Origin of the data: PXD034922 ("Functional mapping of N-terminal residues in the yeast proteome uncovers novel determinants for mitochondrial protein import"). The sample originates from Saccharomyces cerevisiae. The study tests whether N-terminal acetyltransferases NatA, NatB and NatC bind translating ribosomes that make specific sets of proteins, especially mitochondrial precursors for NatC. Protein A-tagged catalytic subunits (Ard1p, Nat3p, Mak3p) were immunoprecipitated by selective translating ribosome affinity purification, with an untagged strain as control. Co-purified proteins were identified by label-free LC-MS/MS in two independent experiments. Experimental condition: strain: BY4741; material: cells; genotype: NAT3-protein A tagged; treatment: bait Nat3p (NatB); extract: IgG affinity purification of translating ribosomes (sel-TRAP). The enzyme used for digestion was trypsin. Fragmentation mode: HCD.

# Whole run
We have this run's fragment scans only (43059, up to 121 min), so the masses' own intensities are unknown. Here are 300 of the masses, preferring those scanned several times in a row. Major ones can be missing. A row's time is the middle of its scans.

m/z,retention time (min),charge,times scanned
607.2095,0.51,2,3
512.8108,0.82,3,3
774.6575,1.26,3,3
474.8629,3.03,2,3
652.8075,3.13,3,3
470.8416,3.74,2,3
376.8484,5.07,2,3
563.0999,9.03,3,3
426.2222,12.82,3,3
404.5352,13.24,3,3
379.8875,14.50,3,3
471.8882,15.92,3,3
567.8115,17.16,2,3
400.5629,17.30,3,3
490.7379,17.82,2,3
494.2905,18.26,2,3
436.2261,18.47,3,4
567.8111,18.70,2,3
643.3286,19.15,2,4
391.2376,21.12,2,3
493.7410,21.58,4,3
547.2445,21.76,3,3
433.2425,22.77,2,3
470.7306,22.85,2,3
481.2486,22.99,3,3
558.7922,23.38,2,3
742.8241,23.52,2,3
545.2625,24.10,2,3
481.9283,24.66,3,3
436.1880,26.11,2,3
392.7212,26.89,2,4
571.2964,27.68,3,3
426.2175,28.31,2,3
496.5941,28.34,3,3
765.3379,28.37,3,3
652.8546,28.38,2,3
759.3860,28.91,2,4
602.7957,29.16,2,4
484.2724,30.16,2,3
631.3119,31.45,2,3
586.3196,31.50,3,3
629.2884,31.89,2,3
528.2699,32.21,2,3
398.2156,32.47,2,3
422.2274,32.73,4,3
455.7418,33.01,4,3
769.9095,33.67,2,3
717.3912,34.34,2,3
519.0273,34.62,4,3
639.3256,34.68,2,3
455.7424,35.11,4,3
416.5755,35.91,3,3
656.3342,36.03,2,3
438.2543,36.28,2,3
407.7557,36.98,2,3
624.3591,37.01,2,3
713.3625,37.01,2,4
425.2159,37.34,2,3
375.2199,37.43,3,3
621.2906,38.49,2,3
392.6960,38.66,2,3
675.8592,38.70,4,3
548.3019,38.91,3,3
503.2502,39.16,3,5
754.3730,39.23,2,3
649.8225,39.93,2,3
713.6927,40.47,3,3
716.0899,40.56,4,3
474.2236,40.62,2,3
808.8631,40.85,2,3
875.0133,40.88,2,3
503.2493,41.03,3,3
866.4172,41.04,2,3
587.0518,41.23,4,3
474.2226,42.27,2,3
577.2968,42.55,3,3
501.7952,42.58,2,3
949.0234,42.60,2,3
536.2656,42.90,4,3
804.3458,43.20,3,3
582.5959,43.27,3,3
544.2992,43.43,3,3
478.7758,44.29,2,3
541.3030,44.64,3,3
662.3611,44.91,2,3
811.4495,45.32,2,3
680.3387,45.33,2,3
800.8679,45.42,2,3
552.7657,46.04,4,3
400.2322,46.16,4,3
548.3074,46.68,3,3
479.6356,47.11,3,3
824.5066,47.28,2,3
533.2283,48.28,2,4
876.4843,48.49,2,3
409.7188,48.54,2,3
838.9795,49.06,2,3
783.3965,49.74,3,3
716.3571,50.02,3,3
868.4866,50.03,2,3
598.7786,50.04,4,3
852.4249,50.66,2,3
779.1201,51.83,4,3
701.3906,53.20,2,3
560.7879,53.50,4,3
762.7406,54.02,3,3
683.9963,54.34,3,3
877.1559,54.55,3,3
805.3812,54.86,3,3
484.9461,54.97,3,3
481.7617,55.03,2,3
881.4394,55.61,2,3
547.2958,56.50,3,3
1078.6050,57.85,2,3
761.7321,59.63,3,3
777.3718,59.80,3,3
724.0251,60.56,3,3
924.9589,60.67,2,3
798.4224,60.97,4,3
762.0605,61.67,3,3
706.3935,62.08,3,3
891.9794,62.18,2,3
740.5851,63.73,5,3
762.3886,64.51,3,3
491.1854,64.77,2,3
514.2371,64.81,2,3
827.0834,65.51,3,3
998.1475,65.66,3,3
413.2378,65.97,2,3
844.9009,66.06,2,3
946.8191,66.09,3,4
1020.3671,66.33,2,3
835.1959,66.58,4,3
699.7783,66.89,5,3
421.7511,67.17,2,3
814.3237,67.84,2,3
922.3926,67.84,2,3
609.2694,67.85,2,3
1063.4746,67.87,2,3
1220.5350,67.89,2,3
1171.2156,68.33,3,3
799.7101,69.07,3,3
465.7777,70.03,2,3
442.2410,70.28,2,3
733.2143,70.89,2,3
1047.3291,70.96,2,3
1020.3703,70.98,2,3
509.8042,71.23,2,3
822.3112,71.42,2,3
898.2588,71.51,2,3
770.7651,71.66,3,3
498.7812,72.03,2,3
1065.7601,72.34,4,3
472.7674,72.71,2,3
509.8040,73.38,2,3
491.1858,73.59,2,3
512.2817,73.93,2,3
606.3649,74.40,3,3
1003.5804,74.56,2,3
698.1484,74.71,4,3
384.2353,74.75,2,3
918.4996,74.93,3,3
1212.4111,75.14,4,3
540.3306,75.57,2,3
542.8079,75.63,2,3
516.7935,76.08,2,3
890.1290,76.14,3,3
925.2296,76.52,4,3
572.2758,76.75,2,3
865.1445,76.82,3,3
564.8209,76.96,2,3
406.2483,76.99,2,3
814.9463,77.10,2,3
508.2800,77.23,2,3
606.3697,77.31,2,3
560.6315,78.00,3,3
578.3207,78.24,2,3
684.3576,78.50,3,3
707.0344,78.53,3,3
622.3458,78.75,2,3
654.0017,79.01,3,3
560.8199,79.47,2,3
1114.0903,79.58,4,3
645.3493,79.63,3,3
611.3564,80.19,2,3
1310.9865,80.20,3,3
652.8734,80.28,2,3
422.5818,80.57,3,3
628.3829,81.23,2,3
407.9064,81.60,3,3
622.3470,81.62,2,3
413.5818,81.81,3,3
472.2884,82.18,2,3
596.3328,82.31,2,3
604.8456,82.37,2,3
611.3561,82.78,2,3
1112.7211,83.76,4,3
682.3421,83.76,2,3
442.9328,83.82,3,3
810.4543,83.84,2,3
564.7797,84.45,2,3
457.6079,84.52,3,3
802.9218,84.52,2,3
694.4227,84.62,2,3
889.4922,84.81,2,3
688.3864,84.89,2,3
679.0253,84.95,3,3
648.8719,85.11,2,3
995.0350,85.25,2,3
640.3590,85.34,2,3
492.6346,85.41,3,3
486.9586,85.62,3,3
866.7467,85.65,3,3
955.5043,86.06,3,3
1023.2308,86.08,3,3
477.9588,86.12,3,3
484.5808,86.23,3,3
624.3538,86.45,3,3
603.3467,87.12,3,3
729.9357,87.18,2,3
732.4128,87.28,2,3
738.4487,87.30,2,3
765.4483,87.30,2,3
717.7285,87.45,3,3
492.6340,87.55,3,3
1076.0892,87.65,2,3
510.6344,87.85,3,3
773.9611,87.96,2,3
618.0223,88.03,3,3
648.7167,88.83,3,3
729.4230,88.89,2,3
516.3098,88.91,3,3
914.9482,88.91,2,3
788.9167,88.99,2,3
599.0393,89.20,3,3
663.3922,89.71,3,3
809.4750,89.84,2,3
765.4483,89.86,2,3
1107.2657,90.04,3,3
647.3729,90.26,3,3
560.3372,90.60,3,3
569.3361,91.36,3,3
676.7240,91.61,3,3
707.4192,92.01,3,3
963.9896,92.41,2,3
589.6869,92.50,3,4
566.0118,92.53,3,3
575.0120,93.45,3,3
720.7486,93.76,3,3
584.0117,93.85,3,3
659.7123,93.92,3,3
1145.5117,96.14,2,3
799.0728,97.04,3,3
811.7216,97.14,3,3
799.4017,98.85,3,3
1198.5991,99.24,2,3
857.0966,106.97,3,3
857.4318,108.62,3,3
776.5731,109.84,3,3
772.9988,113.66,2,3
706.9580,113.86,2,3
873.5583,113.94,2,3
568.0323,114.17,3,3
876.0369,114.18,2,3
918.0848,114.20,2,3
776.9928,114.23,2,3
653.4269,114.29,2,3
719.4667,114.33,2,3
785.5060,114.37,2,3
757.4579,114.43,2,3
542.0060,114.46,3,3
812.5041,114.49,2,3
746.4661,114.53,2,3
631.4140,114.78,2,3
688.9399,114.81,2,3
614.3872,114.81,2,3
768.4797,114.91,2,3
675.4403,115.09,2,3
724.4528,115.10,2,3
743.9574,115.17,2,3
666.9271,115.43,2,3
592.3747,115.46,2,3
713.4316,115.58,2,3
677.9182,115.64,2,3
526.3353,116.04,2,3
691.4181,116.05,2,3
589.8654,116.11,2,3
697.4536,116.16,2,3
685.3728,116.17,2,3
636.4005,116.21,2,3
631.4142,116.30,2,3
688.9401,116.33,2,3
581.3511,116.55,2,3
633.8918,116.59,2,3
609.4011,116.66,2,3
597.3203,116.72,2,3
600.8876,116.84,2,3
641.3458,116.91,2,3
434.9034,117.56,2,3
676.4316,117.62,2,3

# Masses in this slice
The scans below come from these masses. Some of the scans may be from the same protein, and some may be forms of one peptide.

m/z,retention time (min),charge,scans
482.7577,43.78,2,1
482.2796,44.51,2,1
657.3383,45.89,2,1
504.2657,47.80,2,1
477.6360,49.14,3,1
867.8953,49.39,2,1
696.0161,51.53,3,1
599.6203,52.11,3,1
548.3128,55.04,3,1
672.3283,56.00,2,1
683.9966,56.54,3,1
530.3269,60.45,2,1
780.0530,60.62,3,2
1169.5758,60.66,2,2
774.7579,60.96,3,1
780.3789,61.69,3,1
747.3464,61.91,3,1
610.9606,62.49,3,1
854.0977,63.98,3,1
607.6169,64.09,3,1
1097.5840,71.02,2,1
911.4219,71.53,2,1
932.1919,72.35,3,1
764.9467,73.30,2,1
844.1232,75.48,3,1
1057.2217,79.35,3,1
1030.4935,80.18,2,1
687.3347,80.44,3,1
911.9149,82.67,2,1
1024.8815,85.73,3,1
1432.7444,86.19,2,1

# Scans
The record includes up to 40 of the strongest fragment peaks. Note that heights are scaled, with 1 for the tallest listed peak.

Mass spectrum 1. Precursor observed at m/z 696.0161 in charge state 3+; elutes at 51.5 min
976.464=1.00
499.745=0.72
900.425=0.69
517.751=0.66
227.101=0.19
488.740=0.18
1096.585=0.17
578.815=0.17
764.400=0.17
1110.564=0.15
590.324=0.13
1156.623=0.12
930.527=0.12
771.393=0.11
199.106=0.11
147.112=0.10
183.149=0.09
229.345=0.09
Peak assignments:
147.112  y1
764.400  y7
976.464  y9
488.740  y9(2+)
771.393  b7
900.425  b8
1110.564  b10
199.106  int(EP-28)
227.101  int(EP)
Top candidate: KLLN(+0.98)GDEEPLPDMNTGITK (moderate)

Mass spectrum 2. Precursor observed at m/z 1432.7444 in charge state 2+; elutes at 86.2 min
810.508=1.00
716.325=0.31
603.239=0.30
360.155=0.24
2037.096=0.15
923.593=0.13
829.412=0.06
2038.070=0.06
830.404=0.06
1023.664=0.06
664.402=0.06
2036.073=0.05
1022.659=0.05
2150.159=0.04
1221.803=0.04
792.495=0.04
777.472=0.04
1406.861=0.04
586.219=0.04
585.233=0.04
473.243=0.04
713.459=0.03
Peak assignments:
713.459  y6
810.508  y7
923.593  y8
1022.659  y9
1406.861  y13
2036.073  y19
603.239  b5
716.325  b6
829.412  b7
792.495  y7-18
585.233  b5-18
586.219  b5-17
360.155  int(PFD)
473.243  int(PFDL)
664.402  int(PPKEIV)
1023.664  y9 iso1
Top candidate: (+42.01)-SNPFDLLGNDVEDADVVVLPPKEIVK (strong)

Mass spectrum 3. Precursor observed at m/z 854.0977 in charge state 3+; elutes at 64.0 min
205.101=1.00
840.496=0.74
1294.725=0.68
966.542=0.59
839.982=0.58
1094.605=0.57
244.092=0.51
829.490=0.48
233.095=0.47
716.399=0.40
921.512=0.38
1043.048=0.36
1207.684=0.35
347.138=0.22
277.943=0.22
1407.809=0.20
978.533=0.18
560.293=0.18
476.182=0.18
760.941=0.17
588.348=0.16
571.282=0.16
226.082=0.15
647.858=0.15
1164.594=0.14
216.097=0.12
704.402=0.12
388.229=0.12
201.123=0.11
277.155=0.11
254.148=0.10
Peak assignments:
388.229  y3
588.348  y5
716.399  y6
829.490  y7
966.542  y8
1094.605  y9
1207.684  y10
1294.725  y11
647.858  y11(2+)
1407.809  y12
704.402  y12(2+)
760.941  y13(2+)
839.982  y15(2+)
921.512  y16(2+)
978.533  y17(2+)
1043.048  y18(2+)
1164.594  y20(2+)
233.095  b2
347.138  b3
476.182  b4
205.101  a2
201.123  int(IS)
216.097  int(QS)
226.082  int(NE-18)
244.092  int(NE)
Top candidate: TMNEENYGTLISIQHLQSIVNR (very strong)

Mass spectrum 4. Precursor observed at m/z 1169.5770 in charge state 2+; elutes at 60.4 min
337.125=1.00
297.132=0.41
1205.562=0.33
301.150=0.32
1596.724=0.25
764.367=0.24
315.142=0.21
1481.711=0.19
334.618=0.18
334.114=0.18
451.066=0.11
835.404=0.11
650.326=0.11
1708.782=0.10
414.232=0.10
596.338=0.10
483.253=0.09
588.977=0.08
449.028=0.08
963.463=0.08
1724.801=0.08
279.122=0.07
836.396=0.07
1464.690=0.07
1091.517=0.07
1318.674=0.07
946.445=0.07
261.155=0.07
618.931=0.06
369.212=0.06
Peak assignments:
261.155  y2
650.326  y5
764.367  y6
835.404  y7
963.463  y8
1091.517  y9
1205.562  y10
1481.711  y12
1596.724  y13
1724.801  y14
301.150  b3
414.232  b4
946.445  y8-17
1464.690  y12-17
483.253  b5-18
596.338  b6-18
Top candidate: TAQLSLQDYLNQQANNQFNK (very strong)

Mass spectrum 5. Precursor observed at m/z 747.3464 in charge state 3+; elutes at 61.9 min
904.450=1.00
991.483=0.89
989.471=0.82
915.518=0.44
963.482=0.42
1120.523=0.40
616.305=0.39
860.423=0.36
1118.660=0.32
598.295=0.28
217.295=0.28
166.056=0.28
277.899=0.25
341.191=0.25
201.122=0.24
Peak assignments:
904.450  y7
991.483  y8
616.305  b6
860.423  b8
989.471  b9
1120.523  b10
598.295  b6-18
201.122  int(LS)
Top candidate: RGSDLSPFEMESPLFEENR (strong)

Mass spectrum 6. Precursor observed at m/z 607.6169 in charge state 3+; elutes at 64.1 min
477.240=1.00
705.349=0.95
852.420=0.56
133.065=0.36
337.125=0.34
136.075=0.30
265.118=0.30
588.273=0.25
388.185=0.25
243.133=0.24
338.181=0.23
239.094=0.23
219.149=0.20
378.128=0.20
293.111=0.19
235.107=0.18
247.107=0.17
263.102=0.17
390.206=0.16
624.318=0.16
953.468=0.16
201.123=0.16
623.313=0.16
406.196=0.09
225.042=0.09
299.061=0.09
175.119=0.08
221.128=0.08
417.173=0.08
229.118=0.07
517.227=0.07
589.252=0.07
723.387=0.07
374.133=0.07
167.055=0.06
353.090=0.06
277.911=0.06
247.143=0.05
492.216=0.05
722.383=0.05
Peak assignments:
175.119  y1
390.206  y3
477.240  y4
705.349  y6
852.420  y7
953.468  y8
293.111  b2
406.196  b3
588.273  y5-18
589.252  y5-17
388.185  b3-18
517.227  b4-18
265.118  a2
201.123  int(VE-28)
219.149  int(FV-28)
229.118  int(VE)
235.107  int(FD-28)
243.133  int(LE)
247.143  int(FV)
263.102  int(FD)
136.075  imm. Y
Top candidate: EYLEFDATFVESNTR (very strong)

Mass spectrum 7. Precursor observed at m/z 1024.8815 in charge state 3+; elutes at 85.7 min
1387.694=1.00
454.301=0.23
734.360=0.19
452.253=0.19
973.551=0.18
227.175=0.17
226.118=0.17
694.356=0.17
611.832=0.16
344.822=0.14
Peak assignments:
734.360  y7
1387.694  y13
694.356  y13(2+)
227.175  b2
454.301  b4
973.551  b8
226.118  int(PQ)
Top candidate: LLVQVSWFPVTATELPQSDLITNSGDLK at M+1 (weak)

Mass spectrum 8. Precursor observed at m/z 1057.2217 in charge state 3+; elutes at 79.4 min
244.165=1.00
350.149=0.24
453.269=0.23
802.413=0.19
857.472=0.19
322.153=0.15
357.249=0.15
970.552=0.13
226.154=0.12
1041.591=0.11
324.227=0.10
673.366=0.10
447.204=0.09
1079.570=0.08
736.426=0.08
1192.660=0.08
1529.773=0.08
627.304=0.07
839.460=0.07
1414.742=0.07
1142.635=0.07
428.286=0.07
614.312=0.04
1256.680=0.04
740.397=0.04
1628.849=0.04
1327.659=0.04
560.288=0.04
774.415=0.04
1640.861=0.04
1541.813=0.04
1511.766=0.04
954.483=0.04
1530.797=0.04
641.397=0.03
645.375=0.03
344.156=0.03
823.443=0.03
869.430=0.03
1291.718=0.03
Peak assignments:
244.165  y2
357.249  y3
428.286  y4
641.397  y6
857.472  y8
970.552  y9
1041.591  y10
1142.635  y11
1256.680  y12
1414.742  y14
1529.773  y15
1628.849  y16
350.149  b2
447.204  b3
560.288  b4
673.366  b5
802.413  b6
1541.813  b13
1640.861  b14
226.154  y2-18
839.460  y8-18
1511.766  y15-18
322.153  a2
645.375  a5
774.415  a6
324.227  int(PII)
344.156  int(SQQ)
453.269  int(PIIE)
627.304  int(PSVSQQ)
Top candidate: YWPIIEPSVSQQIVDGTNTALSENVAIPK (very strong)

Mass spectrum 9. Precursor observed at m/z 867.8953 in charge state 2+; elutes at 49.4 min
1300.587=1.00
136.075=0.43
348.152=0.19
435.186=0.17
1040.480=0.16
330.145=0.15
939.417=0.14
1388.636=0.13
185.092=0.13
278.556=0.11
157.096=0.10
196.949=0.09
Peak assignments:
939.417  y8
1040.480  y9
1300.587  y11
185.092  b2
348.152  b3
435.186  b4
330.145  b3-18
157.096  a2
136.075  imm. Y
Top candidate: SPYSPYTGEGMLYNR (strong)

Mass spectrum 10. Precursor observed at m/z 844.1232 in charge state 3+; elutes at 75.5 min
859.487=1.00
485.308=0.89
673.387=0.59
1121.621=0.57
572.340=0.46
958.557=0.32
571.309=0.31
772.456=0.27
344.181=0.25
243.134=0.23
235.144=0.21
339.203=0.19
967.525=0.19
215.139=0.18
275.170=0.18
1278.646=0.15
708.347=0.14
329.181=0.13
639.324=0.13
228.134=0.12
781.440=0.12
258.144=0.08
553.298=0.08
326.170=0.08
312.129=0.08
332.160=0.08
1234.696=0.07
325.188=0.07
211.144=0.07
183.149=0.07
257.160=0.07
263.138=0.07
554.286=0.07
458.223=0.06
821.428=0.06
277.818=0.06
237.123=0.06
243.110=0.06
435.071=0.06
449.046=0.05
Peak assignments:
275.170  y2
485.308  y4
572.340  y5
673.387  y6
772.456  y7
859.487  y8
958.557  y9
1121.621  y10
1234.696  y11
243.134  b2
344.181  b3
571.309  b5
781.440  b7
967.525  b8
257.160  y2-18
258.144  y2-17
326.170  b3-18
553.298  b5-18
554.286  b5-17
1278.646  b11-18
215.139  a2
183.149  int(PI-28)
211.144  int(PI)
228.134  int(LN)
235.144  int(YV-28)
243.110  int(NQ)
263.138  int(YV)
325.188  int(LNP)
329.181  int(TLN)
339.203  int(PLQ)
458.223  int(ETLN)
639.324  int(PIWNQ)
Top candidate: IETLNPIWNQSIYVSVTSPLQK (very strong)

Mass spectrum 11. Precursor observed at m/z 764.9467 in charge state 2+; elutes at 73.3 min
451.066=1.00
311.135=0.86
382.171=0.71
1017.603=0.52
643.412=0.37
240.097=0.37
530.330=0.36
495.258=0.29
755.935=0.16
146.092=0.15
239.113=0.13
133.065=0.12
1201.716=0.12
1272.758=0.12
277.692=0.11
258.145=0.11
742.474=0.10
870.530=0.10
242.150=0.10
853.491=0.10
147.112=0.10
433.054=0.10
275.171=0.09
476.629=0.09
Peak assignments:
147.112  y1
275.171  y2
530.330  y5
643.412  y6
742.474  y7
870.530  y8
1017.603  y9
1201.716  y11
1272.758  y12
258.145  y2-17
239.113  b2-18
240.097  b2-17
311.135  b3-17
382.171  b4-17
495.258  b5-17
755.935  prec-18(2+)
242.150  int(LQ)
Top candidate: QQAALFQVIAALQK (very strong)

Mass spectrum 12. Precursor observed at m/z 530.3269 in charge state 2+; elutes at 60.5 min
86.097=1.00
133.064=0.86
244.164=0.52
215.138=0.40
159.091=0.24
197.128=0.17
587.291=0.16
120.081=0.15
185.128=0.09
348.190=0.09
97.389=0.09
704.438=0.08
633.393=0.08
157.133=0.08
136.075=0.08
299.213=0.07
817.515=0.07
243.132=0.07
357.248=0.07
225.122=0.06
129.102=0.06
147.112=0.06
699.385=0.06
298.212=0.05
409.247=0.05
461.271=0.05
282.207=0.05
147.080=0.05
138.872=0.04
Peak assignments:
147.112  y1
244.164  y2
357.248  y3
633.393  y5
817.515  y7
243.132  b2
129.102  y1-18
225.122  b2-18
409.247  b4-18
215.138  a2
157.133  int(LA-28)
185.128  int(LA)
298.212  int(ILA)
348.190  int(LAY)
461.271  int(ILAY)
86.097  imm. L/I
136.075  imm. Y
Top candidate: EILAYIIPK (very strong)

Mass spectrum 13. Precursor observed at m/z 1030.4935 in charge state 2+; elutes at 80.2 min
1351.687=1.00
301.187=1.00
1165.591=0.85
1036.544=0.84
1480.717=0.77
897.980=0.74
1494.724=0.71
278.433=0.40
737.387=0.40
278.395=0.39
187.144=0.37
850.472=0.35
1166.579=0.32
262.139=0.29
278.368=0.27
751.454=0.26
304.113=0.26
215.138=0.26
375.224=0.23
Peak assignments:
262.139  y2
375.224  y3
737.387  y6
850.472  y7
1036.544  y8
1165.591  y9
1351.687  y11
1480.717  y12
215.138  b2
187.144  a2
304.113  int(TSD)
Top candidate: ITSDYESVEWLNTFLDK (very strong)

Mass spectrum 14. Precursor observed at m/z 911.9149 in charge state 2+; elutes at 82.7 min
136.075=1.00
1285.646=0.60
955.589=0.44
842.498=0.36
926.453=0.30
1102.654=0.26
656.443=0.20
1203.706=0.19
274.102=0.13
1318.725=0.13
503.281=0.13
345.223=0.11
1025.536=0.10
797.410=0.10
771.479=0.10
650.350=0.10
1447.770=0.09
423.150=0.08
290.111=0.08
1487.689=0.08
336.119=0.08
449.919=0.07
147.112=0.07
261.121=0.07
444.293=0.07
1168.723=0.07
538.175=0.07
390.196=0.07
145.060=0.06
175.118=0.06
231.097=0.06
Peak assignments:
147.112  y1
390.196  y3
503.281  y4
650.350  y5
797.410  y6
926.453  y7
1025.536  y8
1285.646  y10
1487.689  y12
336.119  b3
423.150  b4
538.175  b5
145.060  a2
261.121  int(PY)
136.075  imm. Y
Top candidate: N(+0.98)GYSDPYVEFFLNEK (strong)

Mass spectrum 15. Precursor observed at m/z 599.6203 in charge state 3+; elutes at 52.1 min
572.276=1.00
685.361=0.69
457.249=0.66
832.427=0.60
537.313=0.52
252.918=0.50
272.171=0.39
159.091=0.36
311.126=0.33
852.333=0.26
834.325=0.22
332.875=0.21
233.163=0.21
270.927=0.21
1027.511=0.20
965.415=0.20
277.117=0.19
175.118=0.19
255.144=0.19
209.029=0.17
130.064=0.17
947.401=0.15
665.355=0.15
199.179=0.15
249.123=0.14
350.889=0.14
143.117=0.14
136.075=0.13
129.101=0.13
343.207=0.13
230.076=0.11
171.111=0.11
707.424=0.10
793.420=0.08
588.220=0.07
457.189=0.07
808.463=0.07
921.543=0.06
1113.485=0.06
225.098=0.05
Peak assignments:
175.118  y1
272.171  y2
343.207  y3
457.249  y4
572.276  y5
685.361  y6
832.427  y7
230.076  b2
588.220  b5
852.333  b7
965.415  b8
255.144  y2-17
834.325  b7-18
947.401  b8-18
136.075  imm. Y
Top candidate: DNDDKYTIFIDNAPR (very strong)

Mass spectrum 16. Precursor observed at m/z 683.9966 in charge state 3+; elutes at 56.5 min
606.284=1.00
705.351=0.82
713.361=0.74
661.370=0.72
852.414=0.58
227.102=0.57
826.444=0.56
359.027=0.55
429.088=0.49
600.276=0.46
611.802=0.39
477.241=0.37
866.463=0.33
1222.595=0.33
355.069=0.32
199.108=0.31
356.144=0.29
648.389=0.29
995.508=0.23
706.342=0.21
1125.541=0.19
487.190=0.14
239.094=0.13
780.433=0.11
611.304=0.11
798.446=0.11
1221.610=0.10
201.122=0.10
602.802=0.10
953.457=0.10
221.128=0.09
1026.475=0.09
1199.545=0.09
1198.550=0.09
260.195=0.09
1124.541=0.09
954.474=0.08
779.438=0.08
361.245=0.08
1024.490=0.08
Compared with scan 6, this peptide measures about 229.14 Da heavier. The peaks in common include that scan's y4, y6, y7 and y8.
Peak assignments:
477.241  y4
606.284  y5
705.351  y6
852.414  y7
953.457  y8
1024.490  y9
1026.475  b8
1198.550  b10
1199.545  b10 iso1
Top candidate: TKEYLEFDATFVESNTR (strong)
Probably co-isolated: YGHELIIPEESMSSITLK/3 at m/z 683.02, with y2 260.195, y3 361.245, b4 487.190, b5 600.276, y6 648.389, b6 713.361, b7 826.444, y8 866.463, y9 995.508, y10 1124.541

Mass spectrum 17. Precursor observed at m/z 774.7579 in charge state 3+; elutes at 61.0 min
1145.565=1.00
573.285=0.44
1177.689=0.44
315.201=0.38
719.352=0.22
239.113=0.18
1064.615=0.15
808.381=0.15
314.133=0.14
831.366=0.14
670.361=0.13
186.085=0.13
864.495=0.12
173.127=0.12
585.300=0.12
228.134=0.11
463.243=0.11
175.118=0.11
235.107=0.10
Peak assignments:
315.201  y3
719.352  y7
1145.565  y11
573.285  y11(2+)
864.495  b8
1064.615  b10
1177.689  b11
228.134  int(LN)
314.133  int(PTD)
Top candidate: KSPPLNLNISLPTDLTSTDPAK (weak)

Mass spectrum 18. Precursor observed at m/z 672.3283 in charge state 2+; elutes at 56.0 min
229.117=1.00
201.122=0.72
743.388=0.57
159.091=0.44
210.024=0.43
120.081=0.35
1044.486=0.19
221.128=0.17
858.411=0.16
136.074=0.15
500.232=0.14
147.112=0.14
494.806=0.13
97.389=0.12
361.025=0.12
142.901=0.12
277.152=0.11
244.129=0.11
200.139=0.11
Peak assignments:
147.112  y1
743.388  y7
858.411  y8
1044.486  y9
229.117  b2
201.122  a2
500.232  int(PSISD)
159.091  imm. W
Top candidate: DLAWDPSISDPK (strong)

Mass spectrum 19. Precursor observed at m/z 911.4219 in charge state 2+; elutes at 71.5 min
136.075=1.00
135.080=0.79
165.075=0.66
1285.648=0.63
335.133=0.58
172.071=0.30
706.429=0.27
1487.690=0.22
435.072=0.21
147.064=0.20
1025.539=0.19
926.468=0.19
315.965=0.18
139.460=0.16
Against scan 14, the neutral mass is about 0.99 Da lighter. Shared peaks include scan 14's y7, y8, y10 and y12. Moved by the same mass: that scan's b3 to 335.133.
Peak assignments:
926.468  y7
1025.539  y8
1285.648  y10
1487.690  y12
172.071  b2
335.133  b3
136.075  imm. Y
Top candidate: NGYSDPYVEFFLNEK (strong)

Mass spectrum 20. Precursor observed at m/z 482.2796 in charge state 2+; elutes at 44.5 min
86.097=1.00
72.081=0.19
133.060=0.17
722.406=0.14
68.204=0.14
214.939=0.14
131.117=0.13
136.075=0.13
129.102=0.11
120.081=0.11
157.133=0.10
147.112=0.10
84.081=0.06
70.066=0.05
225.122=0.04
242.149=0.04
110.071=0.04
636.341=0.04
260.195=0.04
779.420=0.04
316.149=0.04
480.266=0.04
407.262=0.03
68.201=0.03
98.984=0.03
Peak assignments:
147.112  y1
260.195  y2
407.262  y3
722.406  y6
242.149  b2
129.102  y1-18
225.122  b2-17
316.149  int(SDI)
84.081  imm. K-17
86.097  imm. L/I
120.081  imm. F
Top candidate: LQSDIFLK (moderate)

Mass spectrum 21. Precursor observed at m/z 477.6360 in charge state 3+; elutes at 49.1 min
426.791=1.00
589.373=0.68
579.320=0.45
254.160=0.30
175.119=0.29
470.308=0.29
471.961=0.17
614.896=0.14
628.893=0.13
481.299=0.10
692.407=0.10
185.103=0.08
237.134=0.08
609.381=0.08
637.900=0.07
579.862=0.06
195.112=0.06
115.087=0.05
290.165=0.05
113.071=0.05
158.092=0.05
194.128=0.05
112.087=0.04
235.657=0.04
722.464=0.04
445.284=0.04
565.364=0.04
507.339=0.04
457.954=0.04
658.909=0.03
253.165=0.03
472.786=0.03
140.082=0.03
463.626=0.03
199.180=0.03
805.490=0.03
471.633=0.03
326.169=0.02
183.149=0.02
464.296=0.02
Peak assignments: none
Top candidate: not identified

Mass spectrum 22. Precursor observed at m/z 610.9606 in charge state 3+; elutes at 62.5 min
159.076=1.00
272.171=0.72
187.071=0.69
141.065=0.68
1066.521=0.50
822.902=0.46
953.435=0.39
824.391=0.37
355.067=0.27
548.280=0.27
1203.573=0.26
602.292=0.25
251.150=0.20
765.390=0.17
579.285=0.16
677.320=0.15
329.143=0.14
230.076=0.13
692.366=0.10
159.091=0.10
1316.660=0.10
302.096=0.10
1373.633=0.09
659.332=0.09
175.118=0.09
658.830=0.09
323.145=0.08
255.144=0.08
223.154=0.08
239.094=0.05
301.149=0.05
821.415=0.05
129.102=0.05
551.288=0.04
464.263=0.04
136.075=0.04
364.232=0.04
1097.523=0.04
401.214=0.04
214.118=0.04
Peak assignments:
175.118  y1
272.171  y2
401.214  y3
548.280  y4
677.320  y5
824.391  y6
953.435  y7
1066.521  y8
1203.573  y9
602.292  y9(2+)
1316.660  y10
658.830  y10(2+)
765.390  y13(2+)
822.902  y14(2+)
187.071  b2
302.096  b3
255.144  y2-17
159.076  a2
214.118  int(GGV)
223.154  int(LH-28)
230.076  int(DGG)
251.150  int(LH)
329.143  int(DGGV)
364.232  int(LHL)
659.332  y10(2+) iso1
Top candidate: GEDGGVLHLEFEFEPR (very strong)

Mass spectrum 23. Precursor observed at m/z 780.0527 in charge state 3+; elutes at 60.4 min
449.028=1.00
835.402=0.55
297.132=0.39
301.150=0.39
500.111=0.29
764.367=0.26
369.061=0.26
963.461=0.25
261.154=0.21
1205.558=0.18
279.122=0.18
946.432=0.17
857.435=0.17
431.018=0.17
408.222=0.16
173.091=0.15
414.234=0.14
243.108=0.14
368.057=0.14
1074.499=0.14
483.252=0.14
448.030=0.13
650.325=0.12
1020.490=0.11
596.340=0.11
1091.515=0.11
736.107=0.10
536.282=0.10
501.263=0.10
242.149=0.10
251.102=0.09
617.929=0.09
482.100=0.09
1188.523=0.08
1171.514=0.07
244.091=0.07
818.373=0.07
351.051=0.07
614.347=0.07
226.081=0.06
The same neutral mass as scan 4, at another charge and at about the same time. Recurring here: scan 4's b4, y2, y5, y6, y7, y8, y9 and y10.
Peak assignments:
261.154  y2
408.222  y3
536.282  y4
650.325  y5
764.367  y6
835.402  y7
963.461  y8
1091.515  y9
1205.558  y10
173.091  b2
301.150  b3
414.234  b4
501.263  b5
614.347  b6
857.435  b8
1020.490  b9
818.373  y7-17
946.432  y8-17
1074.499  y9-17
1188.523  y10-17
483.252  b5-18
596.340  b6-18
242.149  int(QL)
243.108  int(NQ)
244.091  int(QD)
Top candidate: TAQLSLQDYLNQQANNQFNK (very strong)

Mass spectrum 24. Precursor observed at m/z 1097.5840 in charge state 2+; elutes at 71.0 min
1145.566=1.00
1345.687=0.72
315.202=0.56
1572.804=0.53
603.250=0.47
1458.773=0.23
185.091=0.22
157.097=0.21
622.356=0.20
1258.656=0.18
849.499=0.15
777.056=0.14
Peak assignments:
315.202  y3
1145.566  y11
1258.656  y12
1345.687  y13
1458.773  y14
1572.804  y15
185.091  b2
622.356  b6
157.097  a2
Top candidate: SPPLNLNISLPTDLTSTDPAK (strong)

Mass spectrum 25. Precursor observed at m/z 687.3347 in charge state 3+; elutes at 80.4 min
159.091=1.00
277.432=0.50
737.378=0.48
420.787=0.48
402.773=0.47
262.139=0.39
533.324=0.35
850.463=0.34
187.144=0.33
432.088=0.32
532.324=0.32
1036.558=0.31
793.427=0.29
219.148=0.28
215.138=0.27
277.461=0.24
Same neutral mass as scan 13, at another charge and at about the same time. Recurring here: that scan's b2, y2, y6 and y7.
Peak assignments:
262.139  y2
737.378  y6
850.463  y7
215.138  b2
187.144  a2
159.091  imm. W
Top candidate: ITSDYESVEWLNTFLDK (strong)

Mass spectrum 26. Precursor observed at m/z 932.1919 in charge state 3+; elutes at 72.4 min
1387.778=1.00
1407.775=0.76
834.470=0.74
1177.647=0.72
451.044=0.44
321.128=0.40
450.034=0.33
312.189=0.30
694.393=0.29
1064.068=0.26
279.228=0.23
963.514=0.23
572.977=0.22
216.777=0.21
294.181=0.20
Peak assignments:
834.470  y7
963.514  y8
1177.647  y10
1387.778  y12
694.393  y12(2+)
1407.775  b13
294.181  int(LPT-18)
312.189  int(LPT)
Top candidate: KPVLPTIQSNDLTPLTLEPLNSYLK (weak)

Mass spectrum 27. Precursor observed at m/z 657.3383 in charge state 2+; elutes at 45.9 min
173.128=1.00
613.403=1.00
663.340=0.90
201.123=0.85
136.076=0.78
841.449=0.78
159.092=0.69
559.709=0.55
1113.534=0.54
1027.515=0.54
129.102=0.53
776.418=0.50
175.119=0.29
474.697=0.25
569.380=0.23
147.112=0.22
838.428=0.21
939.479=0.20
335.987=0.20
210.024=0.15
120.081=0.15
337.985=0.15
Peak assignments:
175.119  y1
663.340  y6
776.418  y7
939.479  y8
1113.534  y10
201.123  b2
173.128  a2
136.076  imm. Y
Top candidate: SLSSYLSNVSTR (strong)

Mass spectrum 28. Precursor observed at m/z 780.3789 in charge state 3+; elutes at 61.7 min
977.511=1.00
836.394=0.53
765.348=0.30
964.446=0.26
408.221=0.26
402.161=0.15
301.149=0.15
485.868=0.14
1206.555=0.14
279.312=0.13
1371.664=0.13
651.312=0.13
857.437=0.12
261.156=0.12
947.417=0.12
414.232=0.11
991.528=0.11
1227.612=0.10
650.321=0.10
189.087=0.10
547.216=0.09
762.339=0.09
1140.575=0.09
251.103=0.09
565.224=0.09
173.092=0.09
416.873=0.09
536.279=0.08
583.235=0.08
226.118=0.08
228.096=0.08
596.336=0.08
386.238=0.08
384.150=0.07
Compared with scan 4, this peptide measures about 0.98 Da heavier. The peaks in common include that scan's b3, b4 and y2. Moved by the same mass: scan 4's y5 to 651.312, y6 to 765.348, y7 to 836.394, y8 to 964.446, y10 to 1206.555.
Peak assignments:
261.156  y2
408.221  y3
536.279  y4
651.312  y5
765.348  y6
836.394  y7
964.446  y8
1206.555  y10
173.092  b2
301.149  b3
414.232  b4
857.437  b8
947.417  y8-17
596.336  b6-18
386.238  a4
Top candidate: TAQLSLQDYLNQQANN(+0.98)QFNK (weak); alternatively TAQLSLQDYLNQQAN(+0.98)NQFNK (weak)

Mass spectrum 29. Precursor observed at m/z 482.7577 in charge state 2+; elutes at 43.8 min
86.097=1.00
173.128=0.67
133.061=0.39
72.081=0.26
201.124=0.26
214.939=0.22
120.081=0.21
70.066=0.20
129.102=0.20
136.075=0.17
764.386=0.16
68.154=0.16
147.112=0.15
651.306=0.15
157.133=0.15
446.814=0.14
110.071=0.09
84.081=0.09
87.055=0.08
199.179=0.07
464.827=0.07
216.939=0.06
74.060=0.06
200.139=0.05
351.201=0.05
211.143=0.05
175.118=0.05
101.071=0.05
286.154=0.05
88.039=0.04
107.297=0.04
Peak assignments:
147.112  y1
351.201  y3
651.306  y6
764.386  y7
201.124  b2
129.102  y1-18
173.128  a2
84.081  imm. K-17
86.097  imm. L/I
87.055  imm. N
120.081  imm. F
Top candidate: SLLNGEFGK (moderate)

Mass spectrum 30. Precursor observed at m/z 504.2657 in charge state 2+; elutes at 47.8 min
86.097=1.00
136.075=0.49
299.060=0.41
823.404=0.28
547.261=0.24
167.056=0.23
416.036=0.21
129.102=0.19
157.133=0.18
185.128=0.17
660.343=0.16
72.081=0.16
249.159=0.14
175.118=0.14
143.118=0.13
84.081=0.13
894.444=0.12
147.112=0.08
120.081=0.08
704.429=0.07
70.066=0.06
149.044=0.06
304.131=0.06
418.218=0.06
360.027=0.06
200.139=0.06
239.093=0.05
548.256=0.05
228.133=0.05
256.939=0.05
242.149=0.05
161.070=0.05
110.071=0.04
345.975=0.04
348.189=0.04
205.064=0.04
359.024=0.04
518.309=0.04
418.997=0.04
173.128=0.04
Peak assignments:
175.118  y1
418.218  y3
547.261  y4
660.343  y5
823.404  y6
894.444  y7
185.128  b2
348.189  b3
157.133  a2
86.097  imm. L/I
136.075  imm. Y
Top candidate: IAYIEGWR (strong)

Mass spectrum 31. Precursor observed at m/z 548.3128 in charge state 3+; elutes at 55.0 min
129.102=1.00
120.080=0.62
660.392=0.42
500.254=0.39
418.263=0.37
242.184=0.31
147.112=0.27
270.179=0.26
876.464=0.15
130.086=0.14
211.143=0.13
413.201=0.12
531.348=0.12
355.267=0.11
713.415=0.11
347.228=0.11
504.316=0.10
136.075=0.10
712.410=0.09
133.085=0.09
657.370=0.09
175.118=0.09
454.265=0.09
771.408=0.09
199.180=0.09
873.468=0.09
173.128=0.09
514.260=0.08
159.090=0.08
Peak assignments:
147.112  y1
347.228  y3
418.263  y4
531.348  y5
660.392  y6
876.464  y8
242.184  b2
355.267  b3
270.179  b5(2+)
129.102  y1-18
130.086  y1-17
771.408  y7-18
413.201  int(PSLD)
Top candidate: IKLPSLDSEEIASLK (very strong)

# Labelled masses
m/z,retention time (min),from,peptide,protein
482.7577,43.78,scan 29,SLLNGEFGK (uncertain),"MRX1, if the peptide is right"
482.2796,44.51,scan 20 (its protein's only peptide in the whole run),LQSDIFLK (uncertain),"RIM2, if the peptide is right (rests on one peptide)"
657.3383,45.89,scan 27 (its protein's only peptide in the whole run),SLSSYLSNVSTR,HOS4 (rests on one peptide)
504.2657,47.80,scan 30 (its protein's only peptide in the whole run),IAYIEGWR,RAD52 (rests on one peptide)
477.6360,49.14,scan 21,unassigned,-
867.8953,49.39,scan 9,SPYSPYTGEGMLYNR,RGC1
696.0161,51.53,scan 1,KLLN(+0.98)GDEEPLPDMNTGITK (uncertain),"TCB2, if the peptide is right"
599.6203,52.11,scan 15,DNDDKYTIFIDNAPR,TCB2
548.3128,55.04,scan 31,IKLPSLDSEEIASLK,MRX1
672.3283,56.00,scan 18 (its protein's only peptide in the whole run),DLAWDPSISDPK,DCK1 (rests on one peptide)
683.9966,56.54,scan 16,TKEYLEFDATFVESNTR,STM1
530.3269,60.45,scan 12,EILAYIIPK,RGC1
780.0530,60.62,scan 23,TAQLSLQDYLNQQANNQFNK,STM1
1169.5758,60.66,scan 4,TAQLSLQDYLNQQANNQFNK,STM1
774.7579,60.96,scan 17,KSPPLNLNISLPTDLTSTDPAK (uncertain),"NRD1, if the peptide is right"
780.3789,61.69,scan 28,TAQLSLQDYLNQQANN(+0.98)QFNK (site uncertain),STM1
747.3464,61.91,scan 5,RGSDLSPFEMESPLFEENR,RGC1
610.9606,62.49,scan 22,GEDGGVLHLEFEFEPR,TCB2
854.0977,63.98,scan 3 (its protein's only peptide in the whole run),TMNEENYGTLISIQHLQSIVNR,APC5 (rests on one peptide)
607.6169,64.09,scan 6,EYLEFDATFVESNTR,STM1
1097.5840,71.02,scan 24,SPPLNLNISLPTDLTSTDPAK,NRD1
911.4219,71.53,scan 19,NGYSDPYVEFFLNEK,TCB2
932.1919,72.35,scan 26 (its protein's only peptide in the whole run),KPVLPTIQSNDLTPLTLEPLNSYLK (uncertain),"AVO1, if the peptide is right (rests on one peptide)"
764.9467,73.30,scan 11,QQAALFQVIAALQK,NRD1
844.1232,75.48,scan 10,IETLNPIWNQSIYVSVTSPLQK,TCB2
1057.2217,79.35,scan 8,YWPIIEPSVSQQIVDGTNTALSENVAIPK,TCB2
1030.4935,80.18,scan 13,ITSDYESVEWLNTFLDK,TCB2
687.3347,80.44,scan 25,ITSDYESVEWLNTFLDK,TCB2
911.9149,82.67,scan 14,N(+0.98)GYSDPYVEFFLNEK,TCB2
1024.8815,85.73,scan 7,LLVQVSWFPVTATELPQSDLITNSGDLK at M+1 (uncertain),"TCB2, if the peptide is right"
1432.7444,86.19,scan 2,(+42.01)-SNPFDLLGNDVEDADVVVLPPKEIVK,STM1

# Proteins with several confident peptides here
- Scans 2, 4, 6, 16, 23 and 28: 4 peptides of Suppressor protein STM1 (STM1, P39015). These scans cover residues 2-27, 146-165 and 203-219 of its 273 residues.
- Scans 5, 9 and 12: 3 peptides of Regulator of the glycerol channel 1 (RGC1, Q06108). These scans cover residues 297-305, 851-865 and 964-982 of its 1083 residues.
- Scans 8, 10, 13, 14, 15, 19, 22 and 25: 6 peptides of Tricalbin-2 (TCB2, P48231). These scans cover residues 161-206, 691-712, 743-757, 1001-1015 and 1093-1108 of its 1178 residues. Scans 1 and 7 may belong here too.
- Scans 11 and 24: 2 peptides of Protein NRD1 (NRD1, P53617). These scans cover residues 184-218 of its 575 residues. Scan 17 may belong here too.